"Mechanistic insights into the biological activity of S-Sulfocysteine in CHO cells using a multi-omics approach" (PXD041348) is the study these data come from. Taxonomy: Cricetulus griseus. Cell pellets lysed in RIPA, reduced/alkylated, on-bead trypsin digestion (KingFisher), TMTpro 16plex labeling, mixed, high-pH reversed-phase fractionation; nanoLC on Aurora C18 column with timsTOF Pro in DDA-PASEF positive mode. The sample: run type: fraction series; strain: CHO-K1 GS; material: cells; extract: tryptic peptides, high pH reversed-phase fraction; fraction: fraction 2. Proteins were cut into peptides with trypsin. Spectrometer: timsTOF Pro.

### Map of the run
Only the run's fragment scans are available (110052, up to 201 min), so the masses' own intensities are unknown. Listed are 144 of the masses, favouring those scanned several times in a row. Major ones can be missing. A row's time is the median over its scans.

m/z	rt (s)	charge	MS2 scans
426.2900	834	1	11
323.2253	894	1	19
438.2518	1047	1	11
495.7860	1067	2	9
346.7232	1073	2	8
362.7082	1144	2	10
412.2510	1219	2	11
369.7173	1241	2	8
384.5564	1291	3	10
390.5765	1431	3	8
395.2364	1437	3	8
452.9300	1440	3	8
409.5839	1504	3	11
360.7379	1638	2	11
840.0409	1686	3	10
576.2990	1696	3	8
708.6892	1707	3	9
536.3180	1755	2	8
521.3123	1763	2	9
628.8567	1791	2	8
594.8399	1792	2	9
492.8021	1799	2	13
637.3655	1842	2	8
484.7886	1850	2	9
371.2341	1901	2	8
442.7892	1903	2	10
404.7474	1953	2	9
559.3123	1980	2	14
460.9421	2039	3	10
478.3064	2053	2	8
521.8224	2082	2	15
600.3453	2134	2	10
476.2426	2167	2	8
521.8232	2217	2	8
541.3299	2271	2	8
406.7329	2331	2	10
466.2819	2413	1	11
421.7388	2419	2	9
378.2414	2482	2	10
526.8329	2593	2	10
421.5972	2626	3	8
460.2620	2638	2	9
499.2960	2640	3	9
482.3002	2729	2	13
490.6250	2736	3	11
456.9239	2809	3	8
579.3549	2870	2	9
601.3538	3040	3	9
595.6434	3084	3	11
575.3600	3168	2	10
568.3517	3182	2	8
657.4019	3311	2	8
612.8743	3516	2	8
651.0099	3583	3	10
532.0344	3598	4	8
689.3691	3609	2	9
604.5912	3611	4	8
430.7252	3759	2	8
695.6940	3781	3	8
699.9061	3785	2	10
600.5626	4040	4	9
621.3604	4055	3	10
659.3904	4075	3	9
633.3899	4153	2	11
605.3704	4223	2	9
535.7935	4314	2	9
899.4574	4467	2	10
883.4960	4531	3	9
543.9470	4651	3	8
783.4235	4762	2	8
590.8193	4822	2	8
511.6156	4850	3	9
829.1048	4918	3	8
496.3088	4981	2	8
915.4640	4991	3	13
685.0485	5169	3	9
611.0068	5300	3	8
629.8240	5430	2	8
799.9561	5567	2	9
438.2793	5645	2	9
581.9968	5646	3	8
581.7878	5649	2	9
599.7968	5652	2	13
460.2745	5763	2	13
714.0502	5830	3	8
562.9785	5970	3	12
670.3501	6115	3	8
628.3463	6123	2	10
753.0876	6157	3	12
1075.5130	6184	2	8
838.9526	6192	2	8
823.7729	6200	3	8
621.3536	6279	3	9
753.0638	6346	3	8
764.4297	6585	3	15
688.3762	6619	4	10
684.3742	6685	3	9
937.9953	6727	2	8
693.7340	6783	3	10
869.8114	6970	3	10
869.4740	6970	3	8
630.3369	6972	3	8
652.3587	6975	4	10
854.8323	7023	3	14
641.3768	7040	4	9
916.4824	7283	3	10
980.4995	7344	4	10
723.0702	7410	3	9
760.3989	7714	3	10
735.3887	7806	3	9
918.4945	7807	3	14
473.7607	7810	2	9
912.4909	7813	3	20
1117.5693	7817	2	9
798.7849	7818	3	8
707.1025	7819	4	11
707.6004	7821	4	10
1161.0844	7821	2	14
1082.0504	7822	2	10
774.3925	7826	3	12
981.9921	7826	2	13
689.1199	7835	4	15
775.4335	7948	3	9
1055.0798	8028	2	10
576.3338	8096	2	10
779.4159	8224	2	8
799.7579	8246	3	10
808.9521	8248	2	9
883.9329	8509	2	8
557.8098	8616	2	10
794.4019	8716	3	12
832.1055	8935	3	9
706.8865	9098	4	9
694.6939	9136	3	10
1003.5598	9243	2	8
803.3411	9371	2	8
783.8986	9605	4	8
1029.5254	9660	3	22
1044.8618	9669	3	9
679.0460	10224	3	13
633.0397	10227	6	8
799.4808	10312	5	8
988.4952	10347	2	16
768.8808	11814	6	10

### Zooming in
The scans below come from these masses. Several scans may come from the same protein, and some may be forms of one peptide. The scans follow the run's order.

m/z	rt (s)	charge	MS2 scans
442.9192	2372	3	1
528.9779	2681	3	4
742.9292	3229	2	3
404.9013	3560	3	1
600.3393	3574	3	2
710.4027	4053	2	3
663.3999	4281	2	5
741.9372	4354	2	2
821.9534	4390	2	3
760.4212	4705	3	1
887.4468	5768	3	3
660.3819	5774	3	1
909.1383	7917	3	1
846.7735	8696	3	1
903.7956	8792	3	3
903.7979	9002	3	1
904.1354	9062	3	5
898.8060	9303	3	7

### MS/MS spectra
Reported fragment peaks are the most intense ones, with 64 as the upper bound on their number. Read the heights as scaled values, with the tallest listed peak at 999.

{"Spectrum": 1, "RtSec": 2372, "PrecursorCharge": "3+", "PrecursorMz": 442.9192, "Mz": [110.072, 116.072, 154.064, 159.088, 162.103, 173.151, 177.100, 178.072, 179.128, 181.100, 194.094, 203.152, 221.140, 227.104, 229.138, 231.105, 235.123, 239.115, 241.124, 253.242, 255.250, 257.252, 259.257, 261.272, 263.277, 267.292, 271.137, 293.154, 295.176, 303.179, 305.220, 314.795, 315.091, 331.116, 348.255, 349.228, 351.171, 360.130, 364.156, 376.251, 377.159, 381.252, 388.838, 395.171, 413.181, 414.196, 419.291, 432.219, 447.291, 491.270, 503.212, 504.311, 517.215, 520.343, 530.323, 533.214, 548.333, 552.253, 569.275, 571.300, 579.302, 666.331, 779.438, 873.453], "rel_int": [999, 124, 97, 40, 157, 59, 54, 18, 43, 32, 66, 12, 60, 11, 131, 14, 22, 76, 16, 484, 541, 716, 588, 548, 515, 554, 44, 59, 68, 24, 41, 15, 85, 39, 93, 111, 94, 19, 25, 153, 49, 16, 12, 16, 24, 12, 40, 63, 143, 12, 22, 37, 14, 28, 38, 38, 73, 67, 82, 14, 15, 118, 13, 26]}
Proposed peptide: [TMTpro]-AATLPHEQR
Conf.: 0.99
Ion assignments: 110.07 -> immonium H, 303.18 -> y2, 348.26 -> a1, 376.25 -> b1, 419.29 -> a2, 432.22 -> y3, 447.29 -> b2, 520.34 -> a3, 530.32 -> b3-H2O, 548.33 -> b3, 552.25 -> y4-NH3, 569.28 -> y4, 666.33 -> y5

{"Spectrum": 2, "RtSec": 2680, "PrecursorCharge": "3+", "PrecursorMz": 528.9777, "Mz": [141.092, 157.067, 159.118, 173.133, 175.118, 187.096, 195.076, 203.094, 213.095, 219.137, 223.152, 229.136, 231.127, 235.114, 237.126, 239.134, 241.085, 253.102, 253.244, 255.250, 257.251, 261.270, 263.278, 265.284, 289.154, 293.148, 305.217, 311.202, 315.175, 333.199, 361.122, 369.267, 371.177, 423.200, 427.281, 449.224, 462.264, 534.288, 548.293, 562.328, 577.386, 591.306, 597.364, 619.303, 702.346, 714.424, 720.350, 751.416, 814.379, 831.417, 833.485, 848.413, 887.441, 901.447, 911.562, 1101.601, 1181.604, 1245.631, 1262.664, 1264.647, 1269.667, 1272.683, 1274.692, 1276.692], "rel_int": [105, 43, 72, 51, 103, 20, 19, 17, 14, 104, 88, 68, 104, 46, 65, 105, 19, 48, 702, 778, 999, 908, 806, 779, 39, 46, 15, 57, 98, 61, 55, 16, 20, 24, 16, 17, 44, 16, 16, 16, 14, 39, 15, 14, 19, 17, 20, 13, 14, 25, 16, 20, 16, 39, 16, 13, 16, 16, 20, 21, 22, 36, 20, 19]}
Proposed peptide: [TMTpro]-K[TMTpro]QEESSLR
Conf.: 0.90
Ion assignments: 175.12 -> y1, 462.26 -> y4, 562.33 -> b4++, 591.31 -> y5, 702.35 -> y6-H2O, 720.35 -> y6, 848.41 -> y7

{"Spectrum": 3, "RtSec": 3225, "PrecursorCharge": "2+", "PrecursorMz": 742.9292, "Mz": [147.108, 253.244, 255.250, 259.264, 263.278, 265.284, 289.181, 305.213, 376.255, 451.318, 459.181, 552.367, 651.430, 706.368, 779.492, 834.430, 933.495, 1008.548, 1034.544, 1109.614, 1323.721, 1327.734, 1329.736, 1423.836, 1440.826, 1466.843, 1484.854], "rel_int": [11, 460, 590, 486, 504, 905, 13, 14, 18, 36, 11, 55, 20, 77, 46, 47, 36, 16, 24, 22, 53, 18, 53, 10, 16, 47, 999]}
Proposed peptide: [TMTpro]-ATNDQVTK[TMTpro]
Conf.: 0.90
Ion assignments: 305.21 -> cleaved tag, 376.26 -> b1, 451.32 -> y1, 552.37 -> y2, 651.43 -> y3, 706.37 -> b4, 779.49 -> y4, 834.43 -> b5, 933.50 -> b6, 1008.55 -> y6, 1034.54 -> b7, 1109.61 -> y7, 1484.85 -> precursor

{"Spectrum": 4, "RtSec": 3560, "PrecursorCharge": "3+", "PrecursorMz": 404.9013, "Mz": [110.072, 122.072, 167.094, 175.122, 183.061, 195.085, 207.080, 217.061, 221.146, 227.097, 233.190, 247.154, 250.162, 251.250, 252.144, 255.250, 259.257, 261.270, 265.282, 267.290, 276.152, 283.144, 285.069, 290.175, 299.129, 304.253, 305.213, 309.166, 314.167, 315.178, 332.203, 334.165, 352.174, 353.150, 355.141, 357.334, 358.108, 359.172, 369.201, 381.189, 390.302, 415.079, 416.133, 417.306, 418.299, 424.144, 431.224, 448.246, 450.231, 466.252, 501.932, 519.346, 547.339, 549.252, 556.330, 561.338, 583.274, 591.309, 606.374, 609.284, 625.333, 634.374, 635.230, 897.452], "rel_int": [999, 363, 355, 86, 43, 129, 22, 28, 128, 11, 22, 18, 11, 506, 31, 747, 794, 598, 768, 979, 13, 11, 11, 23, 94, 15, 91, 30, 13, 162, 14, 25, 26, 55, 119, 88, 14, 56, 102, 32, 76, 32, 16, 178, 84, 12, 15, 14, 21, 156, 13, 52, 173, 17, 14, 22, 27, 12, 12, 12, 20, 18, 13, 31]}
Proposed peptide: [TMTpro]-IESLPGHR
Conf.: 0.90
Ion assignments: 110.07 -> immonium H, 175.12 -> y1, 290.18 -> y5++, 305.21 -> cleaved tag, 352.17 -> y3-NH3, 369.20 -> y3, 390.30 -> a1, 418.30 -> b1, 466.25 -> y4, 519.35 -> a2, 547.34 -> b2, 606.37 -> a3, 634.37 -> b3

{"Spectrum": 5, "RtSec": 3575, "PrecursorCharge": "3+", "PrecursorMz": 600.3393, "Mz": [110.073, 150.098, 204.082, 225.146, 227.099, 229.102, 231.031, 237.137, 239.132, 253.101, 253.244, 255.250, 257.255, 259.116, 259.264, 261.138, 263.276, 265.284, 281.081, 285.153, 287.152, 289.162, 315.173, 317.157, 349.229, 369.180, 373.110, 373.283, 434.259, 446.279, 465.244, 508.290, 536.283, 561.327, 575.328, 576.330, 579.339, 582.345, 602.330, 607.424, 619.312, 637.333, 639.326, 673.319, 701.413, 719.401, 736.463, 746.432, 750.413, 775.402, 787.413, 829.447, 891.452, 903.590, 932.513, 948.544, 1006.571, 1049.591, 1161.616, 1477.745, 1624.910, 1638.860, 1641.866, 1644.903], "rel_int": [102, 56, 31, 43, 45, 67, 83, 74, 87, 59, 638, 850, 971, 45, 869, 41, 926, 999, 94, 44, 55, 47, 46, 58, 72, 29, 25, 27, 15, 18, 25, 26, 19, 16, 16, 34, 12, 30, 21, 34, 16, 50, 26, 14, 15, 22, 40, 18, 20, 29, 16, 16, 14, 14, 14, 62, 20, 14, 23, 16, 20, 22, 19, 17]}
Proposed peptide: [TMTpro]-C[Carbamidomethyl]ATITPDEK[TMTpro]R
Conf.: 0.90
Ion assignments: 465.24 -> b1, 508.29 -> a2, 536.28 -> b2, 607.42 -> y2, 619.31 -> b3-H2O, 637.33 -> b3, 736.46 -> y3, 750.41 -> b4, 948.54 -> y5, 1049.59 -> y6

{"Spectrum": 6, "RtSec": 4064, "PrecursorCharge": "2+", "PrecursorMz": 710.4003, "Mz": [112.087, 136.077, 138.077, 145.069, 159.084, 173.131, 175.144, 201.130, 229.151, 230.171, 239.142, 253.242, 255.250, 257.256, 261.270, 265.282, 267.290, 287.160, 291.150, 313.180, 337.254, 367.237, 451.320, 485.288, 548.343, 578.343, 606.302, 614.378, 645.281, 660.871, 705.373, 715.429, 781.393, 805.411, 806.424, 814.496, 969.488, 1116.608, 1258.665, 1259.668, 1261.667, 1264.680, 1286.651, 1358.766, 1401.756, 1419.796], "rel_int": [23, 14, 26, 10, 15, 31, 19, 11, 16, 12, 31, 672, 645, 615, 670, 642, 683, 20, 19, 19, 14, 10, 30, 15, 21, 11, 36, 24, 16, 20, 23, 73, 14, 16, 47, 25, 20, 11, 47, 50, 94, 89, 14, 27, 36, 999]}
Proposed peptide: [TMTpro]-GDEVTYK[TMTpro]
Conf.: 0.50
Ion assignments: 136.08 -> immonium Y, 451.32 -> y1, 606.30 -> b3, 614.38 -> y2, 705.37 -> b4, 715.43 -> y3, 806.42 -> b5, 814.50 -> y4, 969.49 -> b6, 1419.80 -> precursor

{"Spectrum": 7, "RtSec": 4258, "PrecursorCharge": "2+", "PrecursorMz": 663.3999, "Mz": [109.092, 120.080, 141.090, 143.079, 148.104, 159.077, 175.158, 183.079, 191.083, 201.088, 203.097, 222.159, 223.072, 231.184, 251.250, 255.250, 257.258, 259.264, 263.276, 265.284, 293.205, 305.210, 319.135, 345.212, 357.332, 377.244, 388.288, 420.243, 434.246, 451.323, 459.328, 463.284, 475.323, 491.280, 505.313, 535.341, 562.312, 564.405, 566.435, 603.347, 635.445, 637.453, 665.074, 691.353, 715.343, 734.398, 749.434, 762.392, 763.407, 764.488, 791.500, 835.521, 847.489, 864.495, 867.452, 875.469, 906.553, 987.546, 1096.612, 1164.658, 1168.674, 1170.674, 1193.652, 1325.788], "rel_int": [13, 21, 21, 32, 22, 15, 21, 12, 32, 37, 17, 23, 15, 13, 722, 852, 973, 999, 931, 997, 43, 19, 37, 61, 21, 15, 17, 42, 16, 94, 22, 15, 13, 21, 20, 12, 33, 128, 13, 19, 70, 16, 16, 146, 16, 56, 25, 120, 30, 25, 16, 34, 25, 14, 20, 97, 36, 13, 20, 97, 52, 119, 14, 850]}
Proposed peptide: [TMTpro]-DAAEAIK[TMTpro]
Conf.: 0.90
Ion assignments: 420.24 -> b1, 451.32 -> y1, 463.28 -> a2, 491.28 -> b2, 562.31 -> b3, 564.41 -> y2, 635.45 -> y3, 691.35 -> b4, 734.40 -> a5, 762.39 -> b5, 764.49 -> y4, 835.52 -> y5, 847.49 -> a6, 875.47 -> b6, 906.55 -> y6, 1325.79 -> precursor

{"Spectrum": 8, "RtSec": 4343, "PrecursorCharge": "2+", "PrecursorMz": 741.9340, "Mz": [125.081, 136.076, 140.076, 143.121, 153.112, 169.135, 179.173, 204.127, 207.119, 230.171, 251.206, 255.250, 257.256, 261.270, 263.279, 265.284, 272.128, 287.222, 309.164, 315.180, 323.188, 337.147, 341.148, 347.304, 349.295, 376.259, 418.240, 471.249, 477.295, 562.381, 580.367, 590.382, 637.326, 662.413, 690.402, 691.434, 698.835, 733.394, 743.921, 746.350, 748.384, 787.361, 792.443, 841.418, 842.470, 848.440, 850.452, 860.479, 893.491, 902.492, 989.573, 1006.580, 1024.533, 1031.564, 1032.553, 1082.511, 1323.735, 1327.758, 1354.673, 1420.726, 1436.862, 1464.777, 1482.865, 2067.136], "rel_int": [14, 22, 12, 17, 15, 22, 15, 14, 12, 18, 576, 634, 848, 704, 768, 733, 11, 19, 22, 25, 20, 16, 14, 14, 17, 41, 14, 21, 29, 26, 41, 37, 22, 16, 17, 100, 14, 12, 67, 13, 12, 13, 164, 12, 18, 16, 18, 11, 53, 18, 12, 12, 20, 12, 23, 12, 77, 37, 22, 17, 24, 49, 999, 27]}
Proposed peptide: [TMTpro]-ATITPDEK[TMTpro]
Conf.: 0.85
Ion assignments: 376.26 -> b1, 477.30 -> b2, 562.38 -> a3, 580.37 -> y2, 590.38 -> b3, 691.43 -> b4, 792.44 -> y4, 893.49 -> y5, 1006.58 -> y6, 1032.55 -> b7, 1482.87 -> precursor

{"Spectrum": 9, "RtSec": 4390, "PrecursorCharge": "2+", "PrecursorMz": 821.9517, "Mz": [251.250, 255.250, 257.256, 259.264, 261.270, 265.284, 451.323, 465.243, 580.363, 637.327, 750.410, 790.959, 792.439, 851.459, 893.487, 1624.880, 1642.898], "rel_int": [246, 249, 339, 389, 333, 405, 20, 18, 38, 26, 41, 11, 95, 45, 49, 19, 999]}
Compared with scan 5, the neutral mass is about 156.11 Da lighter. The peaks in common include scan 5's b1, b3 and b4. Shifted by that mass: scan 5's y2 to 451.32 (y1 here), y3 to 580.36 (y2 here), y5 to 792.44 (y4 here), y6 to 893.49 (y5 here).
Proposed peptide: [TMTpro]-C[Carbamidomethyl]ATITPDEK[TMTpro]
Conf.: 0.90
Ion assignments: 451.32 -> y1, 465.24 -> b1, 580.36 -> y2, 637.33 -> b3, 750.41 -> b4, 792.44 -> y4, 851.46 -> b5, 893.49 -> y5, 1642.90 -> precursor

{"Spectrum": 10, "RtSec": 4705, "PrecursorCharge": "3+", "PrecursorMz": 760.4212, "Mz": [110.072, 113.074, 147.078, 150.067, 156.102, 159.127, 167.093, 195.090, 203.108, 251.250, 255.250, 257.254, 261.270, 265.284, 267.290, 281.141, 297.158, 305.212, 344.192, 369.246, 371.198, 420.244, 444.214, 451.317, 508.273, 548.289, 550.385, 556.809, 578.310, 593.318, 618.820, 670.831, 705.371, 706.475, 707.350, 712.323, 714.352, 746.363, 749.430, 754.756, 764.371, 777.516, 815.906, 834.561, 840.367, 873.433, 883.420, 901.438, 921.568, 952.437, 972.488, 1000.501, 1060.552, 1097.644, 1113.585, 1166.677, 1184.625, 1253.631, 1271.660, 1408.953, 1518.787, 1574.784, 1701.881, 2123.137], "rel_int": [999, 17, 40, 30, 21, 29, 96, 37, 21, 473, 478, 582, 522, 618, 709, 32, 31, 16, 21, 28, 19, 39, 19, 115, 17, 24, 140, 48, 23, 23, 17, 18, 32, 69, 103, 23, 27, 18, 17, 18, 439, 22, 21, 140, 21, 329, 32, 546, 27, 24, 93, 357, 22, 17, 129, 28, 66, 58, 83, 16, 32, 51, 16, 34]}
Proposed peptide: [TMTpro]-DGTEGHVLASSSGAGVVK[TMTpro]
Conf.: 0.99
Ion assignments: 110.07 -> immonium H, 305.21 -> cleaved tag, 420.24 -> b1, 451.32 -> y1, 548.29 -> b8-H2O++, 550.39 -> y2, 578.31 -> b3, 670.83 -> b11-H2O++, 706.48 -> y4, 707.35 -> b4, 714.35 -> b12-H2O++, 746.36 -> b5-H2O, 749.43 -> y13-H2O++, 754.76 -> precursor-NH3+++, 764.37 -> b5, 777.52 -> y5, 815.91 -> b15++, 873.43 -> a6, 883.42 -> b6-H2O, 901.44 -> b6, 921.57 -> y7, 1000.50 -> b7, 1113.59 -> b8, 1166.68 -> y10, 1184.63 -> b9, 1253.63 -> b10-H2O, 1271.66 -> b10

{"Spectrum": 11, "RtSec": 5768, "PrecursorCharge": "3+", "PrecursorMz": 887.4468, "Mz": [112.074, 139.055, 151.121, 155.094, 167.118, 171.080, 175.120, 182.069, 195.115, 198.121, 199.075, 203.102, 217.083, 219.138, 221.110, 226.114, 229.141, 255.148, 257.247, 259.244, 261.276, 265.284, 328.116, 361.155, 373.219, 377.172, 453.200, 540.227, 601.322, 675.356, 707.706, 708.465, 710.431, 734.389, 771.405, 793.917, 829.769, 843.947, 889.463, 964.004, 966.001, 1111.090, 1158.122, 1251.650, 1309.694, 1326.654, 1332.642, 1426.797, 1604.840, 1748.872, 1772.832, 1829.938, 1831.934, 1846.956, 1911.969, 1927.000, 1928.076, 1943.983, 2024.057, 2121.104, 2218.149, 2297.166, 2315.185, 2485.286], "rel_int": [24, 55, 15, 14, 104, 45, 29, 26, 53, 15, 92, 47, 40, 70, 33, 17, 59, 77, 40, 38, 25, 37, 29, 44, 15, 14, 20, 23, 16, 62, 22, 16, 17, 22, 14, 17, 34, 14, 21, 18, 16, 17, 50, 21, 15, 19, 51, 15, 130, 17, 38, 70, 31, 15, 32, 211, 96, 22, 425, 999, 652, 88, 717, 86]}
Proposed peptide: [Acetyl]-SSEPPPPPPQPPTHQSSVGLLDTPR
Conf.: 0.99
Ion assignments: 175.12 -> y1, 199.08 -> b2-H2O, 217.08 -> b2, 255.15 -> y2-NH3, 328.12 -> b3-H2O, 373.22 -> y3, 540.23 -> b5, 601.32 -> y5, 793.92 -> y15-H2O++, 964.00 -> y18++, 1158.12 -> y22++, 1309.69 -> y12, 1604.84 -> y15, 1772.83 -> b17-H2O, 1829.94 -> y17, 1927.00 -> y18, 2024.06 -> y19, 2121.10 -> y20, 2218.15 -> y21, 2297.17 -> y22-H2O, 2315.19 -> y22

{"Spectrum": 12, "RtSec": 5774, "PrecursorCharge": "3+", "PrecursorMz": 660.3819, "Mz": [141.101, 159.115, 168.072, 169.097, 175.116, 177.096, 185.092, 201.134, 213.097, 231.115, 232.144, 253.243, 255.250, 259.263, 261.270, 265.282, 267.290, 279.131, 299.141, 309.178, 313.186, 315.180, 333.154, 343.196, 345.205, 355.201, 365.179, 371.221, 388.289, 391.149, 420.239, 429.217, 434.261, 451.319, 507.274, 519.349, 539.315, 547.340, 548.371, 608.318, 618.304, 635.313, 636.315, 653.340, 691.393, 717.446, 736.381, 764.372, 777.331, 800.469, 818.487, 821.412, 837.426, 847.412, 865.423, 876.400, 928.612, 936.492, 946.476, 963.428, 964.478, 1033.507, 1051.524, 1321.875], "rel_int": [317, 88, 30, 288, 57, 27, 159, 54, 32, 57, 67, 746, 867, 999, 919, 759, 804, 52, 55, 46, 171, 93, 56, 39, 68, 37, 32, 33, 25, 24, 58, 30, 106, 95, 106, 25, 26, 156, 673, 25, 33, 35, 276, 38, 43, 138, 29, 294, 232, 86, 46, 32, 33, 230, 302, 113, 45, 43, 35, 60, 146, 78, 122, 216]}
Proposed peptide: [TMTpro]-DSEQTVSPAVIPK[TMTpro]
Conf.: 0.99
Ion assignments: 420.24 -> b1, 451.32 -> y1, 507.27 -> b2, 548.37 -> y2, 608.32 -> a3, 618.30 -> b3-H2O, 636.32 -> b3, 736.38 -> a4, 764.37 -> b4, 837.43 -> a5, 847.41 -> b5-H2O, 865.42 -> b5, 928.61 -> y6, 936.49 -> a6, 946.48 -> b6-H2O, 964.48 -> b6, 1033.51 -> b7-H2O, 1051.52 -> b7
Probable co-eluting peptide: [TMTpro]-EILGTAQSVGC[Carbamidomethyl]NVDGR (3+, m/z 660.68): 547.34 -> b2, 717.45 -> b4, 777.33 -> y7, 818.49 -> b5, 876.40 -> y8, 963.43 -> y9

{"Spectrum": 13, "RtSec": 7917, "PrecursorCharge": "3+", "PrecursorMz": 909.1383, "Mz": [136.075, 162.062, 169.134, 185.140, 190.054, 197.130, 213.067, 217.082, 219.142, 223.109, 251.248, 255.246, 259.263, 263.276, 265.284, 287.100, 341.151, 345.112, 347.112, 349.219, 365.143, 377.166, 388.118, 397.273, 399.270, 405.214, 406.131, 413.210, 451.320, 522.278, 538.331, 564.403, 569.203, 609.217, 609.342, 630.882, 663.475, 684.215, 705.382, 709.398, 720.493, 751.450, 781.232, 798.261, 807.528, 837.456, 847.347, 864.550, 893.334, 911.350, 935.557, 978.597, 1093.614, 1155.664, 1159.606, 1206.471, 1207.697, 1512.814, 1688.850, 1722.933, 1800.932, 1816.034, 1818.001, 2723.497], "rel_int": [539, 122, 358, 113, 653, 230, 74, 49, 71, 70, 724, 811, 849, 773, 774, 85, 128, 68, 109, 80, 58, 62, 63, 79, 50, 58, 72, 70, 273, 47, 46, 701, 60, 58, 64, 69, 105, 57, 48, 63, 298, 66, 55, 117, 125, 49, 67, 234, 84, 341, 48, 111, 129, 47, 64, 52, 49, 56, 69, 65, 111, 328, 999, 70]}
Proposed peptide: [Acetyl]-M[Oxidation]ESYDNIANQPVVIDNGSGVIK[TMTpro]
Conf.: 0.90
Ion assignments: 136.08 -> immonium Y, 190.05 -> b1, 287.10 -> internal-DNG, 388.12 -> b3-H2O, 406.13 -> b3, 451.32 -> y1, 564.40 -> y2, 663.48 -> y3, 684.22 -> b5, 720.49 -> y4, 751.45 -> y12++, 781.23 -> b6-NH3, 798.26 -> b6, 807.53 -> y5, 847.35 -> b7-CH4SO, 864.55 -> y6, 893.33 -> b7-H2O, 911.35 -> b7, 978.60 -> y7, 1093.61 -> y8, 1206.47 -> b10-H2O

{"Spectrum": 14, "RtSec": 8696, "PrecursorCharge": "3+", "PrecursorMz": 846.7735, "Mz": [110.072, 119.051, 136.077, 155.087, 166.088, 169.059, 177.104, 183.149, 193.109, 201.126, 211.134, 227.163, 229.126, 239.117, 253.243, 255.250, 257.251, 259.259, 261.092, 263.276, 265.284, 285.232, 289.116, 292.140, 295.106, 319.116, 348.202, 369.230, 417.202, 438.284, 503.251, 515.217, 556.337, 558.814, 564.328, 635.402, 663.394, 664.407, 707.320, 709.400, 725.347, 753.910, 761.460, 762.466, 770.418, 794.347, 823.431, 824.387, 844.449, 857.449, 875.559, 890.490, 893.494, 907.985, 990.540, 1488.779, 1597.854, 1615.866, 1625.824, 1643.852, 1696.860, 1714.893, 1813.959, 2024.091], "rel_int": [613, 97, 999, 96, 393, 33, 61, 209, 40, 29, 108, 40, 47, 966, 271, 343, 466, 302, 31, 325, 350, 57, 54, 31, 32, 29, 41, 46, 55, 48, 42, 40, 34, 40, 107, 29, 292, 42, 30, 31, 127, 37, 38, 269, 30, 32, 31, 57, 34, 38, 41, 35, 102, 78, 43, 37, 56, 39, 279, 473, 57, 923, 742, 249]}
Proposed peptide: [TMTpro]-TTGVVLDSGDGVTHAVPIYEGF
Conf.: 0.70
Ion assignments: 110.07 -> immonium H, 136.08 -> immonium Y, 166.09 -> y1, 503.25 -> internal-PIYE, 515.22 -> y4, 564.33 -> b3, 635.40 -> a4, 663.39 -> b4, 725.35 -> y6, 762.47 -> b5, 875.56 -> b6, 1488.78 -> b13-H2O, 1615.87 -> a14, 1625.82 -> b14-H2O, 1643.85 -> b14, 1696.86 -> b15-H2O, 1714.89 -> b15, 1813.96 -> b16, 2024.09 -> b18

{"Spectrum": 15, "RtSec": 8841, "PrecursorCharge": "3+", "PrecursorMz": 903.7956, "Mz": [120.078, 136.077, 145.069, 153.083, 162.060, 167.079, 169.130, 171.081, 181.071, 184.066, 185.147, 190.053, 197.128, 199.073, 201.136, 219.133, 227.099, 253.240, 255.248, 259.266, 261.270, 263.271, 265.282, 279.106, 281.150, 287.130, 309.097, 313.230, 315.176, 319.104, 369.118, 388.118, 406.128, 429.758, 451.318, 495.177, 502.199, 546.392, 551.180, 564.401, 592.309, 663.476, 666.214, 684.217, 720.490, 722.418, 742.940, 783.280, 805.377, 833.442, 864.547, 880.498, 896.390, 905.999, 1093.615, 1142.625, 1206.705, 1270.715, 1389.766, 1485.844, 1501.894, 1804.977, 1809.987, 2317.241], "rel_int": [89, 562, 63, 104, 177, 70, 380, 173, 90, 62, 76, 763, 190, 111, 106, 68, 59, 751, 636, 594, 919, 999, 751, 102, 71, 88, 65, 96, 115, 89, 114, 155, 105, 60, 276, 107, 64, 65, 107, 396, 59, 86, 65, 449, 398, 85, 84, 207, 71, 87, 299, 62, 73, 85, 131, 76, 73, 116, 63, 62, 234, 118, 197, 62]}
Compared with scan 13, the neutral mass is about 16.03 Da lighter. Recurring here: that scan's y1, y2, y3, y4, y6 and y8.
Proposed peptide: [Acetyl]-MESYDNIANQPVVIDNGSGVIK[TMTpro]
Conf.: 0.90
Ion assignments: 136.08 -> immonium Y, 451.32 -> y1, 546.39 -> y2-H2O, 564.40 -> y2, 663.48 -> y3, 720.49 -> y4, 742.94 -> y12-NH3++, 864.55 -> y6, 1093.62 -> y8, 1206.71 -> y9, 1501.89 -> y12

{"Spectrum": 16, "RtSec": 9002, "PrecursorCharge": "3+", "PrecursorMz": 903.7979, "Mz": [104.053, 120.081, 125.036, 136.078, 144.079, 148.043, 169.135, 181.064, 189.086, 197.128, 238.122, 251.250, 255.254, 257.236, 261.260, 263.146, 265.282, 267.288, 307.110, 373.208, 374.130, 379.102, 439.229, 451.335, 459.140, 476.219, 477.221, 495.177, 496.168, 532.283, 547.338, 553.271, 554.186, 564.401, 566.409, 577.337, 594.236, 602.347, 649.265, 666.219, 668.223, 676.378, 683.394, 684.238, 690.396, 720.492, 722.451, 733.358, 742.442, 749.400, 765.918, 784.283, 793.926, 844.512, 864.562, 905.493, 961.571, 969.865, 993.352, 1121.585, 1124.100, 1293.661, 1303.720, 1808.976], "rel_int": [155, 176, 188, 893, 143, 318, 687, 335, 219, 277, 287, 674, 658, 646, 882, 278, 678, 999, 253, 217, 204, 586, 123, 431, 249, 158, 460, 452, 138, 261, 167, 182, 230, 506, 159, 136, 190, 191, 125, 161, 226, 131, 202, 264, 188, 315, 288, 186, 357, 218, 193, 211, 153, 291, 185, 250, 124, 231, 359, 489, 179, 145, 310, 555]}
The same precursor as scan 15, but 3 min later. The peaks in common include scan 15's y2, y4 and y6.
Proposed peptide: [Acetyl]-MESYDNIANQPVVIDNGSGVIK[TMTpro]
Conf.: 0.60
Ion assignments: 104.05 -> immonium M, 136.08 -> immonium Y, 564.40 -> y2, 668.22 -> b5, 720.49 -> y4, 742.44 -> y12-H2O++, 864.56 -> y6, 961.57 -> y7-NH3

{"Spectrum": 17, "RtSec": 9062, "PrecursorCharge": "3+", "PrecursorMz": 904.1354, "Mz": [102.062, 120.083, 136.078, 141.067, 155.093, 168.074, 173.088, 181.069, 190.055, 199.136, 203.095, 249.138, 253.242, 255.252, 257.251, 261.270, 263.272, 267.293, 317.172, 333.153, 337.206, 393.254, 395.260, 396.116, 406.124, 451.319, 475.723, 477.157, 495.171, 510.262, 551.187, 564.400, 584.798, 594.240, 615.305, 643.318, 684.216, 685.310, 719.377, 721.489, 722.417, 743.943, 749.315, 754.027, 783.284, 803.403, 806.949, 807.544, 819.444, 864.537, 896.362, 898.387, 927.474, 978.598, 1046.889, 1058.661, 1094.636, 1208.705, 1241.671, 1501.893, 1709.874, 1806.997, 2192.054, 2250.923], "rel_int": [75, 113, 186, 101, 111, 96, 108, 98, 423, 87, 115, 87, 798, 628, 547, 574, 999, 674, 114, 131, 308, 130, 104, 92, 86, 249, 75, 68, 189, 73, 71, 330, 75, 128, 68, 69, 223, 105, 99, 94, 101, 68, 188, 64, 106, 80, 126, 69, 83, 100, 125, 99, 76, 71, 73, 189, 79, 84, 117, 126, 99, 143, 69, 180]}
Proposed peptide: [Acetyl]-M[Oxidation]ESYDVIANQPVVIDNGSGVIK[TMTpro]
Conf.: 0.90
Ion assignments: 136.08 -> immonium Y, 190.06 -> b1, 395.26 -> y5-H2O++, 406.12 -> b3, 451.32 -> y1, 495.17 -> internal-ESYD, 551.19 -> b4-H2O, 564.40 -> y2, 684.22 -> b5, 783.28 -> b6, 806.95 -> y13-NH3++, 864.54 -> y6, 896.36 -> b7, 978.60 -> y7, 1501.89 -> y12

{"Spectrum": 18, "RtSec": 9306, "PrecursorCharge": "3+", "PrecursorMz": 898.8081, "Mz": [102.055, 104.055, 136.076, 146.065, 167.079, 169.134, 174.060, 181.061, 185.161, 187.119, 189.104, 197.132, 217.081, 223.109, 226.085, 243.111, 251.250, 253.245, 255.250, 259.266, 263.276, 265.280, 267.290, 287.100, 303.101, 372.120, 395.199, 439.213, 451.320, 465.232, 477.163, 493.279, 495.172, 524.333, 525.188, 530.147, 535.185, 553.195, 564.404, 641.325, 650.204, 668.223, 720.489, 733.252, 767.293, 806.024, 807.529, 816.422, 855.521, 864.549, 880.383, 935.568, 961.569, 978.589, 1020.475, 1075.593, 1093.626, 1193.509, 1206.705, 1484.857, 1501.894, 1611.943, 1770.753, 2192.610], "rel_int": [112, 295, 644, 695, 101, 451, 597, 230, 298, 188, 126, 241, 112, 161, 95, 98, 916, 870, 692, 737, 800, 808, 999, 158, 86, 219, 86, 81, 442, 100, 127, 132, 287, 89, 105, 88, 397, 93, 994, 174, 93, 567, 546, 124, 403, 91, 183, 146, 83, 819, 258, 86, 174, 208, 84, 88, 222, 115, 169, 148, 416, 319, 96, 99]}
Against scan 17, this peptide measures about 15.98 Da lighter. Shared peaks include scan 17's y1, y2, y6, y7 and y12. Moved by the same mass: that scan's b5 to 668.22, b6 to 767.29, b7 to 880.38.
Proposed peptide: [Acetyl]-MESYDVIANQPVVIDNGSGVIK[TMTpro]
Conf.: 0.99
Ion assignments: 102.06 -> immonium E, 104.06 -> immonium M, 136.08 -> immonium Y, 146.07 -> a1, 174.06 -> b1, 217.08 -> internal-ES, 243.11 -> internal-NQ, 287.10 -> internal-DNG, 303.10 -> b2, 372.12 -> b3-H2O, 451.32 -> y1, 495.17 -> internal-ESYD, 535.19 -> b4-H2O, 553.20 -> b4, 564.40 -> y2, 650.20 -> b5-H2O, 668.22 -> b5, 720.49 -> y4, 767.29 -> b6, 807.53 -> y5, 864.55 -> y6, 880.38 -> b7, 961.57 -> y7-NH3, 978.59 -> y7, 1075.59 -> y8-H2O, 1093.63 -> y8, 1193.51 -> b10, 1206.71 -> y9, 1484.86 -> y12-NH3, 1501.89 -> y12, 1611.94 -> y13-H2O

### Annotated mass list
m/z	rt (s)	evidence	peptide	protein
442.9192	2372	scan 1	[TMTpro]-AATLPHEQR	Aagab
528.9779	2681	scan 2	[TMTpro]-K[TMTpro]QEESSLR	Wnk1
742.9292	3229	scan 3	[TMTpro]-ATNDQVTK[TMTpro]	Idh1
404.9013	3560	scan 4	[TMTpro]-IESLPGHR	Aagab
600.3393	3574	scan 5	[TMTpro]-C[Carbamidomethyl]ATITPDEK[TMTpro]R	Idh1
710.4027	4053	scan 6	[TMTpro]-GDEVTYK[TMTpro] (uncertain)	Calcium-regulated heat stable protein 1 (A0A061HW36), if the peptide is right
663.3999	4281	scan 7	[TMTpro]-DAAEAIK[TMTpro]	Idh1
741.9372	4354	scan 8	[TMTpro]-ATITPDEK[TMTpro]	Idh1
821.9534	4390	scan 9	[TMTpro]-C[Carbamidomethyl]ATITPDEK[TMTpro]	Idh1
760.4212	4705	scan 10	[TMTpro]-DGTEGHVLASSSGAGVVK[TMTpro]	Wnk1
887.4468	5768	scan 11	[Acetyl]-SSEPPPPPPQPPTHQSSVGLLDTPR	Calcium-regulated heat stable protein 1 (A0A061HW36)
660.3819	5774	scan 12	[TMTpro]-DSEQTVSPAVIPK[TMTpro]	Wnk1
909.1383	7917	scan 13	[Acetyl]-M[Oxidation]ESYDNIANQPVVIDNGSGVIK[TMTpro]	a variant or close relative of Actr1a
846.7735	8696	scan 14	[TMTpro]-TTGVVLDSGDGVTHAVPIYEGF (uncertain)	Actr1a, if the peptide is right
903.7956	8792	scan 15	[Acetyl]-MESYDNIANQPVVIDNGSGVIK[TMTpro]	a variant or close relative of Actr1a
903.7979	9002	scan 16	[Acetyl]-MESYDNIANQPVVIDNGSGVIK[TMTpro] (uncertain)	a variant or close relative of Actr1a, if the peptide is right
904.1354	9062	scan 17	[Acetyl]-M[Oxidation]ESYDVIANQPVVIDNGSGVIK[TMTpro]	Actr1a
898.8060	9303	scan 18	[Acetyl]-MESYDVIANQPVVIDNGSGVIK[TMTpro]	Actr1a

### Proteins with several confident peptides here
- Scans 1 and 4: 2 peptides of Alpha- and gamma-adaptin-binding protein p34 (Aagab, G3H8P1). These scans cover residues 217-224 and 277-285 of its 316 residues.
- Scans 2, 10 and 12: 3 peptides of non-specific serine/threonine protein kinase (Wnk1, A0A9J7JQZ1). These scans cover residues 580-587, 2240-2257 and 2384-2396 of its 2784 residues.
- Scans 3, 5, 7, 8 and 9: 5 peptides of Isocitrate dehydrogenase [NADP] (Idh1, G3HU51). These scans cover residues 51-65 and 73-82 of its 414 residues.
- Scans 13, 15, 17 and 18: 2 peptides of ARP1 actin-related protein 1A, centractin alpha (Actr1a, G3HXW9) or of its close relatives. Scans 14 and 16 may belong here too.